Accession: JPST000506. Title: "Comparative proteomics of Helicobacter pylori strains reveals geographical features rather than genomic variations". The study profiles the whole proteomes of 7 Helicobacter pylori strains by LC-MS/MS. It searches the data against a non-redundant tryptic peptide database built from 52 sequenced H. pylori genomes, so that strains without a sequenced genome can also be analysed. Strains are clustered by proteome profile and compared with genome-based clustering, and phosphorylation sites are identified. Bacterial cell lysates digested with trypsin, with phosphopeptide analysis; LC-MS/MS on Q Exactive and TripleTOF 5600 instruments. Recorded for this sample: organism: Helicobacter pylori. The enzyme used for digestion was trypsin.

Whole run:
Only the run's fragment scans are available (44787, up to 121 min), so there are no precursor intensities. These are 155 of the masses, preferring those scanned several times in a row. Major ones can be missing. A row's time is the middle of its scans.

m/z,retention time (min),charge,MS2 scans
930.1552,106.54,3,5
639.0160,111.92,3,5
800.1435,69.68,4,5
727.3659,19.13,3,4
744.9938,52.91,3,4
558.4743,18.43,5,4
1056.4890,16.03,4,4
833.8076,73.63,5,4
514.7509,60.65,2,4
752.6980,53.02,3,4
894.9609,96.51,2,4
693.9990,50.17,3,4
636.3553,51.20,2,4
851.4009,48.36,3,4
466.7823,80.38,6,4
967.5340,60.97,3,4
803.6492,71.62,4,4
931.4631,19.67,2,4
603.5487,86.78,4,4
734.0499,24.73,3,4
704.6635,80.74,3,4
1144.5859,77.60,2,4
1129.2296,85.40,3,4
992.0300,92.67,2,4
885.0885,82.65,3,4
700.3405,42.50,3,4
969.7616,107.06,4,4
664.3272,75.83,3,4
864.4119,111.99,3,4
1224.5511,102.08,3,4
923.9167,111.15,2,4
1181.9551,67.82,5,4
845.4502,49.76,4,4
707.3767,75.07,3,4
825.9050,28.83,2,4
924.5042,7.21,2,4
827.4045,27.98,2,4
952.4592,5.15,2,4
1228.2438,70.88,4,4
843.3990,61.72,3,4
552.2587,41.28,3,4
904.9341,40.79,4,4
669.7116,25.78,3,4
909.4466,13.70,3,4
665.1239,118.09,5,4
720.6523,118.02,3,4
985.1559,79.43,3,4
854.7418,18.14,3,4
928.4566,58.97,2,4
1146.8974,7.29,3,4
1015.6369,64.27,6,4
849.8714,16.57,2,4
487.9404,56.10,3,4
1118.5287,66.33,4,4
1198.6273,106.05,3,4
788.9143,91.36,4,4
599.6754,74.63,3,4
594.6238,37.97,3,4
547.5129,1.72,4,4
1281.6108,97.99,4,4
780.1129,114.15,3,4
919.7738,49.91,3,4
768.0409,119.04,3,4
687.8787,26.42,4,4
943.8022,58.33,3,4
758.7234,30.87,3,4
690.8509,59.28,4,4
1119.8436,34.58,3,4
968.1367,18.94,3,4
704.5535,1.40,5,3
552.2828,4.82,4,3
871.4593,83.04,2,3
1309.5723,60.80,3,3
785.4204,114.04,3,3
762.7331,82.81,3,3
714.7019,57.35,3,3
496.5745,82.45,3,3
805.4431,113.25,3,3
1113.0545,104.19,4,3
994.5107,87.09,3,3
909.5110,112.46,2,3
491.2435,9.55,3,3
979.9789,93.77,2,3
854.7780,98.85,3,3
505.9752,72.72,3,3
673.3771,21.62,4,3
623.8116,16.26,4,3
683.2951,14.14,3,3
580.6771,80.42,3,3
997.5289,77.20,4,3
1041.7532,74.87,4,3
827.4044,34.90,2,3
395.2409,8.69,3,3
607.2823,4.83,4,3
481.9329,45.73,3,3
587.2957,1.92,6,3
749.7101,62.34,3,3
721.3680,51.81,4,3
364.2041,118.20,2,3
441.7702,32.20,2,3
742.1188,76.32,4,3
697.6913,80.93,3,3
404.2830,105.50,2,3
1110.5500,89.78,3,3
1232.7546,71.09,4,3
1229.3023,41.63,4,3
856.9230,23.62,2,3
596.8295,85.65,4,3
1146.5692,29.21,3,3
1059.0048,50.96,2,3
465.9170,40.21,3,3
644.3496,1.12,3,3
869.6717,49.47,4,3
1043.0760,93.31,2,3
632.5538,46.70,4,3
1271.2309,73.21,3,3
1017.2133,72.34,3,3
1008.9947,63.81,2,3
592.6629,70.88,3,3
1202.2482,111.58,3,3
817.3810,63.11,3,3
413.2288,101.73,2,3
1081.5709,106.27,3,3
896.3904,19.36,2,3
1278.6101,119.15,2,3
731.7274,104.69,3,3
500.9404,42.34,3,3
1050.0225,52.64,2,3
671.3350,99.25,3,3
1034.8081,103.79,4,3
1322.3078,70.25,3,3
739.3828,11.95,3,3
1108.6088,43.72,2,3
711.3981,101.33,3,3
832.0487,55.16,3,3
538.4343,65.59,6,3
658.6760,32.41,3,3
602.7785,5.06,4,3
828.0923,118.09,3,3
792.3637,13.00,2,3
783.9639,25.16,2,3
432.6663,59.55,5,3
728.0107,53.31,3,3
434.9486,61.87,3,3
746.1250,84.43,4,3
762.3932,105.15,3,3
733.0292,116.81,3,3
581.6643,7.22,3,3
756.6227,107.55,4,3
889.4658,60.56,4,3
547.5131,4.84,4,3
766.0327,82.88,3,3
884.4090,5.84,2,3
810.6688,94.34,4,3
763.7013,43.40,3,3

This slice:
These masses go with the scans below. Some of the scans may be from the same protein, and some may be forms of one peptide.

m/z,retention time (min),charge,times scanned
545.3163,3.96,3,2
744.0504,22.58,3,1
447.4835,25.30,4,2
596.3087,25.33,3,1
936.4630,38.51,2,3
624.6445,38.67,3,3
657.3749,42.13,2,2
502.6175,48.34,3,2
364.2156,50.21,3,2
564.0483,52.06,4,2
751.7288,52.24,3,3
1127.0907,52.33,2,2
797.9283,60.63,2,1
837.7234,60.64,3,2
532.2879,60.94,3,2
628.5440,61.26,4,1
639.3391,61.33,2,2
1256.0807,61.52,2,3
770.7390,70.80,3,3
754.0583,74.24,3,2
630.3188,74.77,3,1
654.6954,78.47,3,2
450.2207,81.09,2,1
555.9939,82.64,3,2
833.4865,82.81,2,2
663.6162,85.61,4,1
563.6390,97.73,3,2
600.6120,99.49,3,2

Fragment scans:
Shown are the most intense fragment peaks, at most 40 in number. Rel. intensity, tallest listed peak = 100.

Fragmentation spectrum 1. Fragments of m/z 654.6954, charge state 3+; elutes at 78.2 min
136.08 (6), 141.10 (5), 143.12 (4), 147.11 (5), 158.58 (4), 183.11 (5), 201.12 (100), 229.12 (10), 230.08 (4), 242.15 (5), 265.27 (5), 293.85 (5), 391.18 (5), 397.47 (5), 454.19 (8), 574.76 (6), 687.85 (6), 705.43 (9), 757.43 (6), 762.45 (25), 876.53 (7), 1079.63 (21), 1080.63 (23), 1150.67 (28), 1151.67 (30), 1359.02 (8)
Proposed peptide: DLDNAGLIAGFIGPYGLKK
Reliability: strong
Peak labels: 147.11 is y1 +K; 705.43 is y6; 762.45 is y7 +G; 1079.63 is y10 +GFI; 1150.67 is y11 +A; 229.12 is b2 +DL; 201.12 is a2; 230.08 is DN internal; 242.15 is AGL internal; 136.08 is imm Y

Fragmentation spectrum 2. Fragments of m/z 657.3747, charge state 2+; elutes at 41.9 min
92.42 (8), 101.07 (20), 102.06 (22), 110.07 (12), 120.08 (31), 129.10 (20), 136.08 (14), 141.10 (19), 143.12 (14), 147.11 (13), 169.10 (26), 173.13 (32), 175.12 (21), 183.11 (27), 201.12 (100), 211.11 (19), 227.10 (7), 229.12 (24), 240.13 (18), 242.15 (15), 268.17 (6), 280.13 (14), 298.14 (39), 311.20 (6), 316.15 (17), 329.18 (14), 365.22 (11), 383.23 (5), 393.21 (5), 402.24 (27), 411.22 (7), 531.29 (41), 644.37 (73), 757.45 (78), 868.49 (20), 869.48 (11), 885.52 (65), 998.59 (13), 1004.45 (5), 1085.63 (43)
Proposed peptide: EVSLQLLENLR
Reliability: very strong
Peak labels: 175.12 is y1 +R; 402.24 is y3 +NL; 531.29 is y4 +E; 644.37 is y5 +L; 757.45 is y6 +L; 885.52 is y7 +Q; 998.59 is y8 +L; 1085.63 is y9 +S; 229.12 is b2 +EV; 316.15 is b3 +S; 868.49 is y7-NH3; 211.11 is b2-H2O; 298.14 is b3-H2O; 411.22 is b4-H2O; 102.06 is a1; 201.12 is a2; 242.15 is LQ internal; 329.18 is SLQ internal; 101.07 is imm Q

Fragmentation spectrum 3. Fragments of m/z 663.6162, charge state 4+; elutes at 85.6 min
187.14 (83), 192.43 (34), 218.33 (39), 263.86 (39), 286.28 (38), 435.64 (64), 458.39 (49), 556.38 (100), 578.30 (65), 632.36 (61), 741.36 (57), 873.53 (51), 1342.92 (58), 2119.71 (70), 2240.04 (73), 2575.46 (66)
Proposed peptide: HLAQAGYIYQVGSGIYNFLPLAKK
Reliability: weak
Peak labels: 556.38 is y5; 578.30 is b6; 741.36 is b7 +Y

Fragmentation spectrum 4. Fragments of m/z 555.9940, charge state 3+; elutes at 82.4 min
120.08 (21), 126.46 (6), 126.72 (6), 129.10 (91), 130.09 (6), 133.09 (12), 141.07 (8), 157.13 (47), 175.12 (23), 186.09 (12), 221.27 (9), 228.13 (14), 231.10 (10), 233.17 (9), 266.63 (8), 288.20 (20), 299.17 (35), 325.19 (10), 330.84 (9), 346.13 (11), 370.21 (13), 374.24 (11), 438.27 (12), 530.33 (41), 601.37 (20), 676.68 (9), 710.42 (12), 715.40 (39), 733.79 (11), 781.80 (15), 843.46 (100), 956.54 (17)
Proposed peptide: ALNALNIIGANALELR
Reliability: weak
Next best: ALNALNLLGANALELR (weak)
Peak labels for the leading candidate: 175.12 is y1 +R; 288.20 is y2 +L; 530.33 is y4 +LE; 601.37 is y5 +A; 715.40 is y6 +N; 843.46 is y8 +GA; 956.54 is y9 +I; 299.17 is b3 +ALN; 370.21 is b4 +A; 710.42 is b7 +LNI; 157.13 is a2; 186.09 is NA internal; 228.13 is LN internal

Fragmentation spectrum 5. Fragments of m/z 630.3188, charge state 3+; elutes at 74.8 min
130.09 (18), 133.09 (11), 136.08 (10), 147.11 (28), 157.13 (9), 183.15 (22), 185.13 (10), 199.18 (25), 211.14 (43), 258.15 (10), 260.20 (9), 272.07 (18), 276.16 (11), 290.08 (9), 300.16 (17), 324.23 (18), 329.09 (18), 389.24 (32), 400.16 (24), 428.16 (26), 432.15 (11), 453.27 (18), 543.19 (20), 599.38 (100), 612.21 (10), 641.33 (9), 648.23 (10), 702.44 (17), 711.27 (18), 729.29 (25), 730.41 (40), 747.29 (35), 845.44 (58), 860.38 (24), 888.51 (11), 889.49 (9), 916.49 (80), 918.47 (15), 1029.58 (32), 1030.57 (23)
Proposed peptide: EC(+57.02)GVDSVLIADMPLIEK
Reliability: very strong
Peak labels: 147.11 is y1 +K; 276.16 is y2 +E; 389.24 is y3 +I; 599.38 is y5 +PL; 730.41 is y6 +M; 845.44 is y7 +D; 916.49 is y8 +A; 290.08 is b2 +EC(+57.02); 648.23 is b6; 747.29 is b7 +V; 860.38 is b8 +L; 130.09 is y1-NH3; 258.15 is y2-H2O; 272.07 is b2-H2O; 329.09 is b3-H2O; 428.16 is b4-H2O; 543.19 is b5-H2O; 729.29 is b7-H2O; 157.13 is IA-CO internal; 183.15 is PL-CO internal; 185.13 is IA internal; 211.14 is PL internal; 300.16 is IAD internal; 324.23 is PLI internal; 432.15 is C(+57.02)GVD internal; 453.27 is PLIE internal

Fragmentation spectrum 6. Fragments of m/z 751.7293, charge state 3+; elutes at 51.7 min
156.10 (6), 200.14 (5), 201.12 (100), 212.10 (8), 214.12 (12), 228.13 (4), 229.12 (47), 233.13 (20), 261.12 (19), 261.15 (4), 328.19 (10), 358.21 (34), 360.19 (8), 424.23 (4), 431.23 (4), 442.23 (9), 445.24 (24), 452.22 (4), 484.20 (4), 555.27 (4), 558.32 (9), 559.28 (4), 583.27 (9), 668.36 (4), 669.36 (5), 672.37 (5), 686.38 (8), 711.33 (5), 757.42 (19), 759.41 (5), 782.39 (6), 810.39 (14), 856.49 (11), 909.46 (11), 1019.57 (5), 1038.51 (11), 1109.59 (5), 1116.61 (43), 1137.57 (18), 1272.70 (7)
Proposed peptide: DIVNIMASHGVPYVAQLSPNK
Reliability: very strong
Peak labels: 261.15 is y2 +NK; 358.21 is y3 +P; 445.24 is y4 +S; 558.32 is y5 +L; 686.38 is y6 +Q; 757.42 is y7 +A; 856.49 is y8 +V; 1019.57 is y9 +Y; 1116.61 is y10 +P; 1272.70 is y12 +GV; 229.12 is b2 +DI; 328.19 is b3 +V; 442.23 is b4 +N; 1038.51 is b10; 1137.57 is b11 +V; 214.12 is y4-H2O++; 669.36 is y6-NH3; 201.12 is a2; 200.14 is NI-CO internal; 212.10 is PN internal; 228.13 is NI internal; 233.13 is PY-CO internal; 261.12 is PY internal; 360.19 is VPY internal; 431.23 is PYVA internal; 672.37 is PYVAQL internal

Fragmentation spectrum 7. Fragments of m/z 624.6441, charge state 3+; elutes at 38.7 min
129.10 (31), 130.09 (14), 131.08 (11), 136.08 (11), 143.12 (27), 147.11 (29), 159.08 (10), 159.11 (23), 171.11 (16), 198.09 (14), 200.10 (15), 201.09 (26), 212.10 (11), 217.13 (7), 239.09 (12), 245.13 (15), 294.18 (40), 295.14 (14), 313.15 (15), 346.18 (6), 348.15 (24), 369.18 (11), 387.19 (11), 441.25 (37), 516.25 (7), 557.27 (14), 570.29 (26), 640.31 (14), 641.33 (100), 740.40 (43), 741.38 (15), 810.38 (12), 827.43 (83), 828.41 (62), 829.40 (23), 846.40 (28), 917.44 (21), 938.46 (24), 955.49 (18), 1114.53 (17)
Proposed peptide: FPTPNTTSAQSVAEFFK
Reliability: very strong
Peak labels: 147.11 is y1 +K; 294.18 is y2 +F; 441.25 is y3 +F; 570.29 is y4 +E; 641.33 is y5 +A; 740.40 is y6 +V; 827.43 is y7 +S; 955.49 is y8 +Q; 245.13 is b2 +FP; 346.18 is b3 +T; 557.27 is b5 +PN; 846.40 is b8 +TTS; 917.44 is b9 +A; 129.10 is y1-H2O; 130.09 is y1-NH3; 938.46 is y8-NH3; 640.31 is b6-H2O; 217.13 is a2; 131.08 is SA-CO internal; 143.12 is VA-CO internal; 159.08 is SA internal; 171.11 is VA internal; 200.10 is AQ internal; 201.09 is AE internal; 212.10 is PN internal; 295.14 is TPN-H2O internal; 313.15 is TPN internal; 348.15 is AEF internal; 387.19 is SVAE internal

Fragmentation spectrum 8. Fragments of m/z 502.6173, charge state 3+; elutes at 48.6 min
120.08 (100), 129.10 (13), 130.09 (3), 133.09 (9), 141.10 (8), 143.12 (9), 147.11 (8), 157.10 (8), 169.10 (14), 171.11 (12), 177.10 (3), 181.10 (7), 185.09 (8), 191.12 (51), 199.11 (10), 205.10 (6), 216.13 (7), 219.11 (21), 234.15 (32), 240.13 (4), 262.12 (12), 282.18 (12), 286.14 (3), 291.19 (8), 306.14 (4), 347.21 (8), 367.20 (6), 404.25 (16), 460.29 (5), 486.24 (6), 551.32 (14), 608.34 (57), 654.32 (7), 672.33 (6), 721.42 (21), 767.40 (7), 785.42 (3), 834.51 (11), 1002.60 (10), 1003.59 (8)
Proposed peptide: AFSPTPALLGFGISK
Reliability: very strong
Peak labels: 147.11 is y1 +K; 234.15 is y2 +S; 404.25 is y4 +GI; 551.32 is y5 +F; 608.34 is y6 +G; 721.42 is y7 +L; 834.51 is y8 +L; 1002.60 is y10 +PA; 219.11 is b2 +AF; 306.14 is b3 +S; 672.33 is b7; 785.42 is b8 +L; 129.10 is y1-H2O; 130.09 is y1-NH3; 216.13 is y2-H2O; 486.24 is b5-H2O; 654.32 is b7-H2O; 767.40 is b8-H2O; 191.12 is a2; 141.10 is PA-CO internal; 143.12 is LG-CO internal; 157.10 is SP-CO internal; 169.10 is PA internal; 171.11 is LG internal; 177.10 is GF-CO internal; 181.10 is PT-H2O internal; 185.09 is SP internal; 199.11 is PT internal; 205.10 is GF internal; 262.12 is GFG internal; 282.18 is PAL internal; 286.14 is SPT internal; 367.20 is PTPA internal; 120.08 is imm F

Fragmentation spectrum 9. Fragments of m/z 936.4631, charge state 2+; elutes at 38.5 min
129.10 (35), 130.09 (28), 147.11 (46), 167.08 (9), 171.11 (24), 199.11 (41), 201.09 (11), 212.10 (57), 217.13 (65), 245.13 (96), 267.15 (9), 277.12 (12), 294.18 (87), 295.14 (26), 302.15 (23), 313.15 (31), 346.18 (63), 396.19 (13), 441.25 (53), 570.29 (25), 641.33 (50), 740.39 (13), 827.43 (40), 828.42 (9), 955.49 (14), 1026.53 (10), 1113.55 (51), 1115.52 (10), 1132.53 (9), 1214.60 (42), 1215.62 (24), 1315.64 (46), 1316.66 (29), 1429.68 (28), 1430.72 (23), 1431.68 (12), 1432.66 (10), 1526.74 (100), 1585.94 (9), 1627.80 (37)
Same neutral mass as scan 7, at another charge and at about the same time. The peaks in common include that scan's y1, y2, y3, y4, y5, y6, y7 and y8.
Proposed peptide: FPTPNTTSAQSVAEFFK
Reliability: very strong
Peak labels: 147.11 is y1 +K; 294.18 is y2 +F; 441.25 is y3 +F; 570.29 is y4 +E; 641.33 is y5 +A; 740.39 is y6 +V; 827.43 is y7 +S; 955.49 is y8 +Q; 1026.53 is y9 +A; 1113.55 is y10 +S; 1214.60 is y11 +T; 1315.64 is y12 +T; 1429.68 is y13 +N; 1526.74 is y14 +P; 1627.80 is y15 +T; 245.13 is b2 +FP; 346.18 is b3 +T; 1132.53 is b11; 1431.68 is b14 +VAE; 129.10 is y1-H2O; 130.09 is y1-NH3; 1115.52 is b11-NH3; 217.13 is a2; 171.11 is VA internal; 199.11 is PT internal; 201.09 is AE internal; 212.10 is PN internal; 267.15 is FF-CO internal; 277.12 is EF internal; 295.14 is FF internal; 313.15 is TPN internal

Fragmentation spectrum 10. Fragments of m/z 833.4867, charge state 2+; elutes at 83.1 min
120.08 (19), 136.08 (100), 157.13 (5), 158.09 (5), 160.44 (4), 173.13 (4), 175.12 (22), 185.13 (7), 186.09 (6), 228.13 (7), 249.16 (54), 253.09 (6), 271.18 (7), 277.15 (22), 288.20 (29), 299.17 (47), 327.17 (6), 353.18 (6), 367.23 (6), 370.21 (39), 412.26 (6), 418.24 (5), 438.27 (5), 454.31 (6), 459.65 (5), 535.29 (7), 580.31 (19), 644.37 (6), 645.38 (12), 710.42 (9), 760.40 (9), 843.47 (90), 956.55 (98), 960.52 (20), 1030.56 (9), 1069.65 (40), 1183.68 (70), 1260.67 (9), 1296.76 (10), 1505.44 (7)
Proposed peptide: ALNALNIIGANALELR
Reliability: weak
Next best: ALNALNLLGANALELR (weak)
Peak labels for the leading candidate: 175.12 is y1 +R; 288.20 is y2 +L; 843.47 is y8; 956.55 is y9 +I; 1069.65 is y10 +I; 1183.68 is y11 +N; 1296.76 is y12 +L; 185.13 is b2 +AL; 299.17 is b3 +N; 370.21 is b4 +A; 710.42 is b7 +LNI; 158.09 is y1-NH3; 353.18 is b4-NH3; 580.31 is b6-NH3; 157.13 is a2; 271.18 is a3; 186.09 is NA internal; 228.13 is LN internal; 412.26 is LNAL internal

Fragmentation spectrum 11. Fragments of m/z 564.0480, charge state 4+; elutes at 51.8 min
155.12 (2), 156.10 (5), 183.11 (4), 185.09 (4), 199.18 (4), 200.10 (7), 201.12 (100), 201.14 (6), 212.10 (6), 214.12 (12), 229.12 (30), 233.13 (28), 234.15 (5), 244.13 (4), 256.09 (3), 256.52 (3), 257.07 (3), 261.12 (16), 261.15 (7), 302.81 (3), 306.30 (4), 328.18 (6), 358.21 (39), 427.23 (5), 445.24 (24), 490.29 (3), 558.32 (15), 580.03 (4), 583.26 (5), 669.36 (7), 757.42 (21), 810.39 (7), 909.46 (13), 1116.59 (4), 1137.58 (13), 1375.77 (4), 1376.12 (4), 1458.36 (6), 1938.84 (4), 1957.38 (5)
The same neutral mass as scan 6, in a different charge state and at about the same time. The peaks in common include scan 6's b3, b11, y2, y3, y4, y5, y7 and y10.
Proposed peptide: DIVNIMASHGVPYVAQLSPNK
Reliability: strong
Peak labels: 261.15 is y2 +NK; 358.21 is y3 +P; 445.24 is y4 +S; 558.32 is y5 +L; 757.42 is y7 +AQ; 1116.59 is y10 +PYV; 229.12 is b2 +DI; 328.18 is b3 +V; 1137.58 is b11; 244.13 is y2-NH3; 427.23 is y4-H2O; 214.12 is y4-H2O++; 669.36 is y6-NH3; 201.12 is a2; 185.09 is SP internal; 200.10 is AQ internal; 212.10 is PN internal; 233.13 is PY-CO internal; 261.12 is PY internal

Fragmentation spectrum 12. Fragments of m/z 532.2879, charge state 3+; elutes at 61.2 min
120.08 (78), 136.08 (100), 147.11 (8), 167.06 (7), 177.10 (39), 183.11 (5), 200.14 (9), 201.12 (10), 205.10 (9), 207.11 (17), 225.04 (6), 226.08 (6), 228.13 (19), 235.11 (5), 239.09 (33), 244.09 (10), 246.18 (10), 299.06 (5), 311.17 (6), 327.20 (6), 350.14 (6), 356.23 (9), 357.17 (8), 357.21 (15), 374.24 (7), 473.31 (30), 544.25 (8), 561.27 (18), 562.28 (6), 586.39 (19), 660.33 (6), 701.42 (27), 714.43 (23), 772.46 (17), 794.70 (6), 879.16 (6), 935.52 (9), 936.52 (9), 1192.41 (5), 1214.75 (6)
Proposed peptide: GFENLVYADIVQVK
Reliability: very strong
Peak labels: 147.11 is y1 +K; 246.18 is y2 +V; 374.24 is y3 +Q; 473.31 is y4 +V; 586.39 is y5 +I; 701.42 is y6 +D; 772.46 is y7 +A; 935.52 is y8 +Y; 205.10 is b2 +GF; 561.27 is b5 +ENL; 660.33 is b6 +V; 356.23 is y3-H2O; 357.21 is y3-NH3; 177.10 is a2; 200.14 is NL-CO internal; 207.11 is YA-CO internal; 226.08 is EN-H2O internal; 228.13 is NL internal; 235.11 is YA internal; 244.09 is EN internal; 327.20 is NLV internal; 350.14 is YAD internal; 120.08 is imm F; 136.08 is imm Y; 936.52 is y8 M+1

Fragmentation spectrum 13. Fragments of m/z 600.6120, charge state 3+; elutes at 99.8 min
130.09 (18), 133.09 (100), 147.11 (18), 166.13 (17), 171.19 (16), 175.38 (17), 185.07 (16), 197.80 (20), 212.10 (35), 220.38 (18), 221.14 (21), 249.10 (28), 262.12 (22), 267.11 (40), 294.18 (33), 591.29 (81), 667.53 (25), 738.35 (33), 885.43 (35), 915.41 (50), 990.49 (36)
Proposed peptide: EHPNLFFNFDNMFK
Reliability: strong
Peak labels: 147.11 is y1 +K; 294.18 is y2 +F; 915.41 is y7; 267.11 is b2 +EH; 591.29 is b5 +PNL; 738.35 is b6 +F; 885.43 is b7 +F; 130.09 is y1-NH3; 249.10 is b2-H2O; 212.10 is PN internal; 262.12 is FN internal

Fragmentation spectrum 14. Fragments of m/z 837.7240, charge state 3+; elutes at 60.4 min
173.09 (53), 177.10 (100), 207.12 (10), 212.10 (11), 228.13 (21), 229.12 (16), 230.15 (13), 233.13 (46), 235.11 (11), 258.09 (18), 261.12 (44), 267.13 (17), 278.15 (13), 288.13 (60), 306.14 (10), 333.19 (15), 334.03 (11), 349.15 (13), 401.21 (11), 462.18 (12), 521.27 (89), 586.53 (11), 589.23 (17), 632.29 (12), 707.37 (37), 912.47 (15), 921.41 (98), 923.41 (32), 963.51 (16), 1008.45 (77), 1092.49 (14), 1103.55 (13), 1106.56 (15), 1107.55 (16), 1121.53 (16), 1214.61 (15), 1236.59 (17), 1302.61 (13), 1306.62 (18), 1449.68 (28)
Proposed peptide: TALDTEGPC(+57.02)FINALSPC(+57.02)TTEWK
Reliability: strong
Peak labels: 333.19 is y2 +WK; 921.41 is y7; 1008.45 is y8 +S; 1121.53 is y9 +L; 1306.62 is y11 +NA; 173.09 is b2 +TA; 462.18 is GPC(+57.02)F internal; 589.23 is PC(+57.02)TTE internal

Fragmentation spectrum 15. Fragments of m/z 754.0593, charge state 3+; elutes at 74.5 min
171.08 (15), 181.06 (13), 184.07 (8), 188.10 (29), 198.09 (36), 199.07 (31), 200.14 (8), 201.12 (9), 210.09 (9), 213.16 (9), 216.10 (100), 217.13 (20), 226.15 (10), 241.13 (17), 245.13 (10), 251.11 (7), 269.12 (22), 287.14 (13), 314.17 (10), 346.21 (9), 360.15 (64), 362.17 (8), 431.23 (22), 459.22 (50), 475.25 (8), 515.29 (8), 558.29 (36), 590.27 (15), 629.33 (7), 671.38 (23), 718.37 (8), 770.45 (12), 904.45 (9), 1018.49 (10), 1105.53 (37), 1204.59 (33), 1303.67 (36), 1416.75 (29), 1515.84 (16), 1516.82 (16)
Proposed peptide: NTAPFDVVIVVSNWKDEAQK
Reliability: very strong
Peak labels: 346.21 is y3 +AQK; 475.25 is y4 +E; 590.27 is y5 +D; 718.37 is y6 +K; 904.45 is y7 +W; 1018.49 is y8 +N; 1105.53 is y9 +S; 1204.59 is y10 +V; 1303.67 is y11 +V; 1416.75 is y12 +I; 216.10 is b2 +NT; 287.14 is b3 +A; 198.09 is b2-H2O; 199.07 is b2-NH3; 269.12 is b3-H2O; 188.10 is a2; 213.16 is VI internal; 217.13 is PF-CO internal; 245.13 is PF internal; 314.17 is DVV internal; 360.15 is PFD internal; 459.22 is PFDV internal; 558.29 is PFDVV internal; 671.38 is PFDVVI internal

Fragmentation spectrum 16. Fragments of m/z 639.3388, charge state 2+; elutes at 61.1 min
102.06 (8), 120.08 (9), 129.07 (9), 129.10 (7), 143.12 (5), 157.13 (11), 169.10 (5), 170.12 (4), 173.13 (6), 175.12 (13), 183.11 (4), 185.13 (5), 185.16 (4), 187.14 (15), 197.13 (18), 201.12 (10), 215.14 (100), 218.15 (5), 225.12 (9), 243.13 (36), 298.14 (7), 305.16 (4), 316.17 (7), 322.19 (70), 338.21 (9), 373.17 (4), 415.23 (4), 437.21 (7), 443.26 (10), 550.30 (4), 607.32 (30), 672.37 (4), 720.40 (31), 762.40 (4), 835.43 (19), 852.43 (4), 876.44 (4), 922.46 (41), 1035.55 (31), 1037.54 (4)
Proposed peptide: EILSDLGLDFR
Reliability: very strong
Peak labels: 175.12 is y1 +R; 322.19 is y2 +F; 437.21 is y3 +D; 550.30 is y4 +L; 607.32 is y5 +G; 720.40 is y6 +L; 835.43 is y7 +D; 922.46 is y8 +S; 1035.55 is y9 +L; 243.13 is b2 +EI; 305.16 is y2-NH3; 225.12 is b2-H2O; 338.21 is b3-H2O; 102.06 is a1; 215.14 is a2; 173.13 is LS-CO internal; 183.11 is LS-H2O internal; 201.12 is LS internal; 373.17 is SDLG internal; 120.08 is imm F

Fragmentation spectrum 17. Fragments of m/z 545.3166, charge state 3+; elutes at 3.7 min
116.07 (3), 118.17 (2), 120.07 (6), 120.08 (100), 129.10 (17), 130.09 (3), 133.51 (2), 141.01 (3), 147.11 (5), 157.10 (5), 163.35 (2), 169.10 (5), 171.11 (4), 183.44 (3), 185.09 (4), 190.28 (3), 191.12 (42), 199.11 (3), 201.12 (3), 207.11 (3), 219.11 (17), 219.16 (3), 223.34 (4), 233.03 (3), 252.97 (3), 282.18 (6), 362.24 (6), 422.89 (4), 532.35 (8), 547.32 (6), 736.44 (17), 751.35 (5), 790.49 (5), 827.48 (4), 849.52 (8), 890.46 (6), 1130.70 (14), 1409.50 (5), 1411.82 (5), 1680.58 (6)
Compared with scan 8, the neutral mass is about 128.10 Da heavier. Shared peaks include scan 8's b2 and y1. Moved by the same mass: that scan's y2 to 362.24 (y3 here), y4 to 532.35 (y5 here), y6 to 736.44 (y7 here), y7 to 849.52 (y8 here), y10 to 1130.70 (y11 here).
Proposed peptide: AFSPTPALLGFGISKK
Reliability: strong
Peak labels: 147.11 is y1 +K; 362.24 is y3 +SK; 532.35 is y5 +GI; 736.44 is y7 +GF; 849.52 is y8 +L; 1130.70 is y11 +PAL; 219.11 is b2 +AF; 129.10 is y1-H2O; 130.09 is y1-NH3; 191.12 is a2; 157.10 is SP-CO internal; 169.10 is PA internal; 171.11 is LG internal; 185.09 is SP internal; 199.11 is PT internal; 201.12 is IS internal; 282.18 is PAL internal; 120.08 is imm F

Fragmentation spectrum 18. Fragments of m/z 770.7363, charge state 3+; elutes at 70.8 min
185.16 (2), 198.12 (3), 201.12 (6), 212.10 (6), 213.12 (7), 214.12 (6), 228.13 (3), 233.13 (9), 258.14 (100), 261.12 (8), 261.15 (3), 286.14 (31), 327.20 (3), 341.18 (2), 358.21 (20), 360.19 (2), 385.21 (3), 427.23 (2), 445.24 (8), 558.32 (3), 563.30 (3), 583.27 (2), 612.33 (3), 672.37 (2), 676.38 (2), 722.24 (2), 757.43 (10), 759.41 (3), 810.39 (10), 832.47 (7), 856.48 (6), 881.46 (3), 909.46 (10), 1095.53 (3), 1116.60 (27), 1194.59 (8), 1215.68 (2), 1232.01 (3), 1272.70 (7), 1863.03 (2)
Relative to scan 6, the neutral mass is about 57.02 Da heavier. The peaks in common include that scan's y2, y3, y4, y5, y7, y8, y10 and y12. Shifted by that mass: that scan's b2 to 286.14, b3 to 385.21, b10 to 1095.53, b11 to 1194.59.
Proposed peptide: (+57.02)-DIVNIMASHGVPYVAQLSPNK
Reliability: moderate
Peak labels: 261.15 is y2 +NK; 358.21 is y3 +P; 445.24 is y4 +S; 558.32 is y5 +L; 757.43 is y7 +AQ; 856.48 is y8 +V; 1116.60 is y10 +PY; 1215.68 is y11 +V; 1272.70 is y12 +G; 286.14 is b2 +(+57.02)-DI; 385.21 is b3 +V; 612.33 is b5 +NI; 1095.53 is b10; 1194.59 is b11 +V; 341.18 is y3-NH3; 427.23 is y4-H2O; 214.12 is y4-H2O++; 258.14 is a2; 201.12 is LS internal; 212.10 is PN internal; 228.13 is NI internal; 233.13 is PY-CO internal; 261.12 is PY internal; 327.20 is IVN internal; 672.37 is PYVAQL internal

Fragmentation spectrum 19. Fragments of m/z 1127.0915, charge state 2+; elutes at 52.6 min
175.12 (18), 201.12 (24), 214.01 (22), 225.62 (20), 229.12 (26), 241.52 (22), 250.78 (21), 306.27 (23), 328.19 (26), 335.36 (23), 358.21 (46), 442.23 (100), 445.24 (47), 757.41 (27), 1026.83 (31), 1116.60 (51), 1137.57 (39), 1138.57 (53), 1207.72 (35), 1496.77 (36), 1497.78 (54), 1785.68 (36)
The same neutral mass as scan 6, at another charge. Recurring here: that scan's b2, b3, b4, b11, y3, y4, y7 and y10.
Proposed peptide: DIVNIMASHGVPYVAQLSPNK
Reliability: strong
Peak labels: 358.21 is y3 +PNK; 445.24 is y4 +S; 757.41 is y7 +AQL; 1116.60 is y10 +PYV; 229.12 is b2 +DI; 328.19 is b3 +V; 442.23 is b4 +N; 1137.57 is b11; 1496.77 is b14 +PYV; 201.12 is a2; 1138.57 is b11 M+1; 1497.78 is b14 M+1

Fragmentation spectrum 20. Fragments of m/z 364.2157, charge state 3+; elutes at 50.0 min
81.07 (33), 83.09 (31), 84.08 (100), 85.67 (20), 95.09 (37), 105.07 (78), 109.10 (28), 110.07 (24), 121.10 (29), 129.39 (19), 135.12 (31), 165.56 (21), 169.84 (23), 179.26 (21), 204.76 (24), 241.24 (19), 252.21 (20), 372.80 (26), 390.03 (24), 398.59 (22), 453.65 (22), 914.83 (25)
Proposed peptide: unassigned

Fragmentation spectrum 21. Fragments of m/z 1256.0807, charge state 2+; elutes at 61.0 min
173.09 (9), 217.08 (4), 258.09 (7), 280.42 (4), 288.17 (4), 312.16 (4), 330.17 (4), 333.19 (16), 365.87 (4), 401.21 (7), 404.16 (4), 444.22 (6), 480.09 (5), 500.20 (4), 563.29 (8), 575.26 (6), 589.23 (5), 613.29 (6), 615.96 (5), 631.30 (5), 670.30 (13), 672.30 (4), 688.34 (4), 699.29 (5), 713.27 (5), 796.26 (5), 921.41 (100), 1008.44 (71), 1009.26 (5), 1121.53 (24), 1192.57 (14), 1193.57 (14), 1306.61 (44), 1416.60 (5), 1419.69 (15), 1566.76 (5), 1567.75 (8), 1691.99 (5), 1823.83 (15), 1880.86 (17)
Same neutral mass as scan 14, in a different charge state. Recurring here: that scan's b2, y2, y7, y8, y9 and y11.
Proposed peptide: TALDTEGPC(+57.02)FINALSPC(+57.02)TTEWK
Reliability: very strong
Peak labels: 333.19 is y2 +WK; 563.29 is y4 +TE; 921.41 is y7 +PC(+57.02)T; 1008.44 is y8 +S; 1121.53 is y9 +L; 1192.57 is y10 +A; 1306.61 is y11 +N; 1419.69 is y12 +I; 1566.76 is y13 +F; 1823.83 is y15 +PC(+57.02); 1880.86 is y16 +G; 173.09 is b2 +TA; 401.21 is b4 +LD; 631.30 is b6 +TE; 444.22 is y3-H2O; 613.29 is b6-H2O; 670.30 is b7-H2O; 217.08 is DT internal; 258.09 is PC(+57.02) internal; 312.16 is LDT-H2O internal; 330.17 is LDT internal; 589.23 is PC(+57.02)TTE internal; 1193.57 is y10 M+1

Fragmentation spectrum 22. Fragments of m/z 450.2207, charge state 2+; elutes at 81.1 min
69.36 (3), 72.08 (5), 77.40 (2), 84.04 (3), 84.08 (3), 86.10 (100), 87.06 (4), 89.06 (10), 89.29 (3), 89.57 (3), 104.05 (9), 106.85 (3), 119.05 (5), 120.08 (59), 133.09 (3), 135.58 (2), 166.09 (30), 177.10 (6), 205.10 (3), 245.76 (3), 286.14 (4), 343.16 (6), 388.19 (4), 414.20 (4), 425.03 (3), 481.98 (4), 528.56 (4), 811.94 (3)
Proposed peptide: unassigned

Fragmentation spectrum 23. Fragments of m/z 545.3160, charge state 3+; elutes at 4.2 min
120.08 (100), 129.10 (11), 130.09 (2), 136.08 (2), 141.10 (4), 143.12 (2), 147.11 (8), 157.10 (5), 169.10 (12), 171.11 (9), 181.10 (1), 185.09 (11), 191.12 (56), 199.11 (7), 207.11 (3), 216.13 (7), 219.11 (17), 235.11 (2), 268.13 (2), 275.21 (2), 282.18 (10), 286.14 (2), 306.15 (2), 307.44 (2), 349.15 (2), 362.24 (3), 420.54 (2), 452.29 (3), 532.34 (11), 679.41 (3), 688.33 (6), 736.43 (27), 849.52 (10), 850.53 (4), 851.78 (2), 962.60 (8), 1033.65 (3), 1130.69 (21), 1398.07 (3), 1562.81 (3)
The same precursor as scan 17. The peaks in common include scan 17's b2, y1, y3, y5, y7, y8 and y11.
Proposed peptide: AFSPTPALLGFGISKK
Reliability: very strong
Peak labels: 147.11 is y1 +K; 275.21 is y2 +K; 362.24 is y3 +S; 532.34 is y5 +GI; 679.41 is y6 +F; 736.43 is y7 +G; 849.52 is y8 +L; 962.60 is y9 +L; 1033.65 is y10 +A; 1130.69 is y11 +P; 219.11 is b2 +AF; 306.15 is b3 +S; 129.10 is y1-H2O; 130.09 is y1-NH3; 191.12 is a2; 141.10 is PA-CO internal; 143.12 is LG-CO internal; 157.10 is SP-CO internal; 169.10 is PA internal; 171.11 is LG internal; 181.10 is PT-H2O internal; 185.09 is SP internal; 199.11 is PT internal; 207.11 is FS-CO internal; 216.13 is SK internal; 235.11 is FS internal; 268.13 is SPT-H2O internal; 282.18 is PAL internal; 286.14 is SPT internal; 452.29 is PALLG internal; 120.08 is imm F

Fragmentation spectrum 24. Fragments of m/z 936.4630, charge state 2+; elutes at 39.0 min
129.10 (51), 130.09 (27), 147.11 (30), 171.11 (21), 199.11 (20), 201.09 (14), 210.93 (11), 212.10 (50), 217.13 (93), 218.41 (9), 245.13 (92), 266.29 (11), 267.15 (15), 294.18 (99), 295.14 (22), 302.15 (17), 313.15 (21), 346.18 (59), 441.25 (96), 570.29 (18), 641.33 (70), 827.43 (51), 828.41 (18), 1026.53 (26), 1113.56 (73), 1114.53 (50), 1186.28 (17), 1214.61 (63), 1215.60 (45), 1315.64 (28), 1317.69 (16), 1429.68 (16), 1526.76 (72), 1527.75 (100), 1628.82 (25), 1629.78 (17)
Same precursor as scan 9. Shared peaks include scan 9's y4, y5, y7, y9, y10, y11, y12 and y14.
Proposed peptide: FPTPNTTSAQSVAEFFK
Reliability: very strong
Peak labels: 147.11 is y1 +K; 294.18 is y2 +F; 441.25 is y3 +F; 570.29 is y4 +E; 641.33 is y5 +A; 827.43 is y7 +SV; 1026.53 is y9 +AQ; 1113.56 is y10 +S; 1214.61 is y11 +T; 1315.64 is y12 +T; 1526.76 is y14 +PN; 245.13 is b2 +FP; 346.18 is b3 +T; 129.10 is y1-H2O; 130.09 is y1-NH3; 1114.53 is b11-H2O; 217.13 is a2; 171.11 is VA internal; 199.11 is PT internal; 201.09 is AE internal; 212.10 is PN internal; 295.14 is TPN-H2O internal; 313.15 is TPN internal

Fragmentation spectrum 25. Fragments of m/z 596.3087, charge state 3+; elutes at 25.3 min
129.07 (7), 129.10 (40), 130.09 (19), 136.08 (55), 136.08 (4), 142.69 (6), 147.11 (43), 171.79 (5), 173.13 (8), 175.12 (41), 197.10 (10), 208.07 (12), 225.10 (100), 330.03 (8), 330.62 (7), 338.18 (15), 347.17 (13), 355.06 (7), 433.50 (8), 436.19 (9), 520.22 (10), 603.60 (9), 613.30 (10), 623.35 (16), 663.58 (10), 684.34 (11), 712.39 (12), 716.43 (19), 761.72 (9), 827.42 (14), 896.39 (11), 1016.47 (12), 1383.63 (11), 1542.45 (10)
Proposed peptide: SHIFQALYDHLDSLK
Reliability: very strong
Peak labels: 147.11 is y1 +K; 712.39 is y6; 827.42 is y7 +D; 225.10 is b2 +SH; 338.18 is b3 +I; 613.30 is b5 +FQ; 684.34 is b6 +A; 129.10 is y1-H2O; 130.09 is y1-NH3; 197.10 is a2; 347.17 is FQA internal; 136.08 is imm Y

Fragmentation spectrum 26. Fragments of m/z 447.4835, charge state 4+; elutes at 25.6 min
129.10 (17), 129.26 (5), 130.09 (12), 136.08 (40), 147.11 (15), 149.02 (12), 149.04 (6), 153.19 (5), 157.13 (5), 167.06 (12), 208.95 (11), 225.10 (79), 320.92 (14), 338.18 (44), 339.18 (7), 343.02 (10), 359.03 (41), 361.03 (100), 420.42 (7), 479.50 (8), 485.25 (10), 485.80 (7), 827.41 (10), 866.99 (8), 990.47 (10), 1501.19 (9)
The same neutral mass as scan 25, in a different charge state and at about the same time. Shared peaks include scan 25's b2, b3 and y1.
Proposed peptide: SHIFQALYDHLDSLK
Reliability: strong
Peak labels: 147.11 is y1 +K; 990.47 is y8; 225.10 is b2 +SH; 338.18 is b3 +I; 485.25 is b4 +F; 129.10 is y1-H2O; 130.09 is y1-NH3; 136.08 is imm Y

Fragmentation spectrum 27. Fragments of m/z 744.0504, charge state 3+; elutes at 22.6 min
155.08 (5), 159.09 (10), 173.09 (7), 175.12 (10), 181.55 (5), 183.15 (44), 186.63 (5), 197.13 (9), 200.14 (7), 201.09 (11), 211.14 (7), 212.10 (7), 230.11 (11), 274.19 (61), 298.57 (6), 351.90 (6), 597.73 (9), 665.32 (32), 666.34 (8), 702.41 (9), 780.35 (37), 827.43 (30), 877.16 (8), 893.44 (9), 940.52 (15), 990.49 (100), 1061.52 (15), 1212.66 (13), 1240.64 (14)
Proposed peptide: AELERDIITQAPIDFEDVR
Reliability: very strong
Peak labels: 175.12 is y1 +R; 274.19 is y2 +V; 665.32 is y5 +FED; 780.35 is y6 +D; 893.44 is y7 +I; 990.49 is y8 +P; 1061.52 is y9 +A; 201.09 is b2 +AE; 827.43 is b7; 940.52 is b8 +I; 1240.64 is b11 +TQA; 173.09 is a2; 1212.66 is a11; 183.15 is PI-CO internal; 211.14 is PI internal; 212.10 is TQ-H2O internal; 230.11 is TQ internal

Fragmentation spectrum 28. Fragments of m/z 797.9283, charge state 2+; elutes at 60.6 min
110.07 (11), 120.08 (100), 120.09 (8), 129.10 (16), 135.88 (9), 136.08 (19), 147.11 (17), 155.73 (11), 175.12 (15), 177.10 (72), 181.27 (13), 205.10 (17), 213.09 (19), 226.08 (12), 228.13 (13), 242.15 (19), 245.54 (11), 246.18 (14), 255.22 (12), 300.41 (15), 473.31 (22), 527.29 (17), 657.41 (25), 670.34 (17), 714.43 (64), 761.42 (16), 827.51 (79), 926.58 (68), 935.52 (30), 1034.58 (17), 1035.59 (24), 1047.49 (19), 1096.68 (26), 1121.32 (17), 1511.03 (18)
Same neutral mass as scan 12, at another charge. Recurring here: scan 12's b2, y1, y2, y4 and y8.
Proposed peptide: GFENLVYADIVQVK
Reliability: strong
Peak labels: 147.11 is y1 +K; 246.18 is y2 +V; 473.31 is y4 +VQ; 935.52 is y8; 1034.58 is y9 +V; 205.10 is b2 +GF; 129.10 is y1-H2O; 177.10 is a2; 120.08 is imm F; 136.08 is imm Y

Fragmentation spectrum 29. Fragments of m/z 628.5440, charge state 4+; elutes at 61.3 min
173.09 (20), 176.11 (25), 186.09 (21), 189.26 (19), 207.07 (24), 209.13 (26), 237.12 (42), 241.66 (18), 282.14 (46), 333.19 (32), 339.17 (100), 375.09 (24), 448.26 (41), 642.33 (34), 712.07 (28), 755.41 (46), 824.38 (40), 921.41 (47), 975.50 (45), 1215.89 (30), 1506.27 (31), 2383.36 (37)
The same neutral mass as scan 21, in a different charge state and at about the same time. The peaks in common include scan 21's b2, y2 and y7.
Proposed peptide: TALDTEGPC(+57.02)FINALSPC(+57.02)TTEWK
Reliability: weak
Peak labels: 333.19 is y2 +WK; 282.14 is y4++ +TE; 824.38 is y6 +C(+57.02)T; 921.41 is y7 +P; 173.09 is b2 +TA

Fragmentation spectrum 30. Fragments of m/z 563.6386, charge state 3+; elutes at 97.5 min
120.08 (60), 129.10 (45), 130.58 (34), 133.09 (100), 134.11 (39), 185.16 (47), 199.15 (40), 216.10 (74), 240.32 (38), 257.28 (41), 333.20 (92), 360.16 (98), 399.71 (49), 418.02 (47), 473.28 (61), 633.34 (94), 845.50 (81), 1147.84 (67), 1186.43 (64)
Relative to scan 15, the neutral mass is about 571.26 Da lighter. Recurring here: scan 15's b2. Moved by the same mass: that scan's y7 to 333.20 (y2 here), y10 to 633.34 (y5 here).
Proposed peptide: NTAPFDVVIVVSNWK
Reliability: strong
Peak labels: 333.20 is y2 +WK; 633.34 is y5 +VSN; 845.50 is y7 +IV; 216.10 is b2 +NT; 129.10 is y1-H2O; 360.16 is PFD internal; 120.08 is imm F

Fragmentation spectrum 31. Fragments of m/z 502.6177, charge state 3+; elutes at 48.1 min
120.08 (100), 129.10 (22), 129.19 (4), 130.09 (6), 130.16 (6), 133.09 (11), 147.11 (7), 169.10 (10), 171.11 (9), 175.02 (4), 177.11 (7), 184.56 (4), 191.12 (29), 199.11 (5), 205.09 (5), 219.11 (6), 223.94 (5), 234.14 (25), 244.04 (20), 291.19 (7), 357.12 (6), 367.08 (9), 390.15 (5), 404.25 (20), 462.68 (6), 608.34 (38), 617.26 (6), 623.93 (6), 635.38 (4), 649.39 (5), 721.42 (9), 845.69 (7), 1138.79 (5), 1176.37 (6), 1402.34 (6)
The same precursor as scan 8. Shared peaks include scan 8's b2, y1, y2, y4, y6 and y7.
Proposed peptide: AFSPTPALLGFGISK
Reliability: strong
Peak labels: 147.11 is y1 +K; 234.14 is y2 +S; 404.25 is y4 +GI; 608.34 is y6 +GF; 721.42 is y7 +L; 219.11 is b2 +AF; 129.10 is y1-H2O; 130.09 is y1-NH3; 191.12 is a2; 169.10 is PA internal; 171.11 is LG internal; 199.11 is PT internal; 205.09 is GF internal; 120.08 is imm F

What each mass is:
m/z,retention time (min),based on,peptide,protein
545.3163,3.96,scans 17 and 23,AFSPTPALLGFGISKK,trpA
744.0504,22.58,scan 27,AELERDIITQAPIDFEDVR,HP_0664
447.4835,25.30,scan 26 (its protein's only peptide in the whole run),SHIFQALYDHLDSLK,SAM-dependent methyltransferase (A0AAE7DU42) (rests on one peptide)
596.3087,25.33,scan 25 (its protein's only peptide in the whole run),SHIFQALYDHLDSLK,SAM-dependent methyltransferase (A0AAE7DU42) (rests on one peptide)
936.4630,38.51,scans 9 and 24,FPTPNTTSAQSVAEFFK,proS
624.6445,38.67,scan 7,FPTPNTTSAQSVAEFFK,proS
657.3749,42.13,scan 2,EVSLQLLENLR,HP_0664
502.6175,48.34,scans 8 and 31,AFSPTPALLGFGISK,trpA
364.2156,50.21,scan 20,unknown,-
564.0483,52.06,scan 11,DIVNIMASHGVPYVAQLSPNK,porB
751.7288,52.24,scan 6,DIVNIMASHGVPYVAQLSPNK,porB
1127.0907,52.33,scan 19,DIVNIMASHGVPYVAQLSPNK,porB
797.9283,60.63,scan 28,GFENLVYADIVQVK,proS
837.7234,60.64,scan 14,TALDTEGPC(+57.02)FINALSPC(+57.02)TTEWK,porB
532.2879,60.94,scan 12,GFENLVYADIVQVK,proS
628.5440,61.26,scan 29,TALDTEGPC(+57.02)FINALSPC(+57.02)TTEWK (uncertain),"porB, if the peptide is right"
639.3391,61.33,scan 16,EILSDLGLDFR,proS
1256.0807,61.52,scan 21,TALDTEGPC(+57.02)FINALSPC(+57.02)TTEWK,porB
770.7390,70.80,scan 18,(+57.02)-DIVNIMASHGVPYVAQLSPNK (uncertain),"porB, if the peptide is right"
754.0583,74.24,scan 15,NTAPFDVVIVVSNWKDEAQK,proS
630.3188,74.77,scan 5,EC(+57.02)GVDSVLIADMPLIEK,trpA
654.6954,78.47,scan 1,DLDNAGLIAGFIGPYGLKK,a variant or close relative of proS
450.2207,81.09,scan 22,unknown,-
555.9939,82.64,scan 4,ALNALNIIGANALELR (I or L uncertain),proS
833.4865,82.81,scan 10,ALNALNIIGANALELR (I or L uncertain),proS
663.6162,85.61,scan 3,HLAQAGYIYQVGSGIYNFLPLAKK (uncertain),"proS, if the peptide is right"
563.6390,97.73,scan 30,NTAPFDVVIVVSNWK,proS
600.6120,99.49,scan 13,EHPNLFFNFDNMFK,HP_0664

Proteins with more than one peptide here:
- Scans 1, 4, 7, 9, 10, 12, 15, 16, 24, 28 and 30: 7 peptides of Proline--tRNA ligase (proS, P56124) or of its close relatives. Scan 3 may belong here too.
- Scans 2, 13 and 27: 3 peptides of UPF0763 protein HP_0664 (HP_0664, P64663). These scans cover residues 88-117 and 138-151 of its 171 residues.
- Scans 5, 8, 17, 23 and 31: 3 peptides of Tryptophan synthase alpha chain (trpA, A0A518YDP9). These scans cover residues 118-134 and 200-215 of its 262 residues.
- Scans 6, 11, 14, 19 and 21: 2 peptides of PorB subunit of pyruvate:flavodoxin oxidoreductase (porB, O68224). These scans cover residues 177-197 and 207-228 of its 328 residues. Scans 18 and 29 may belong here too.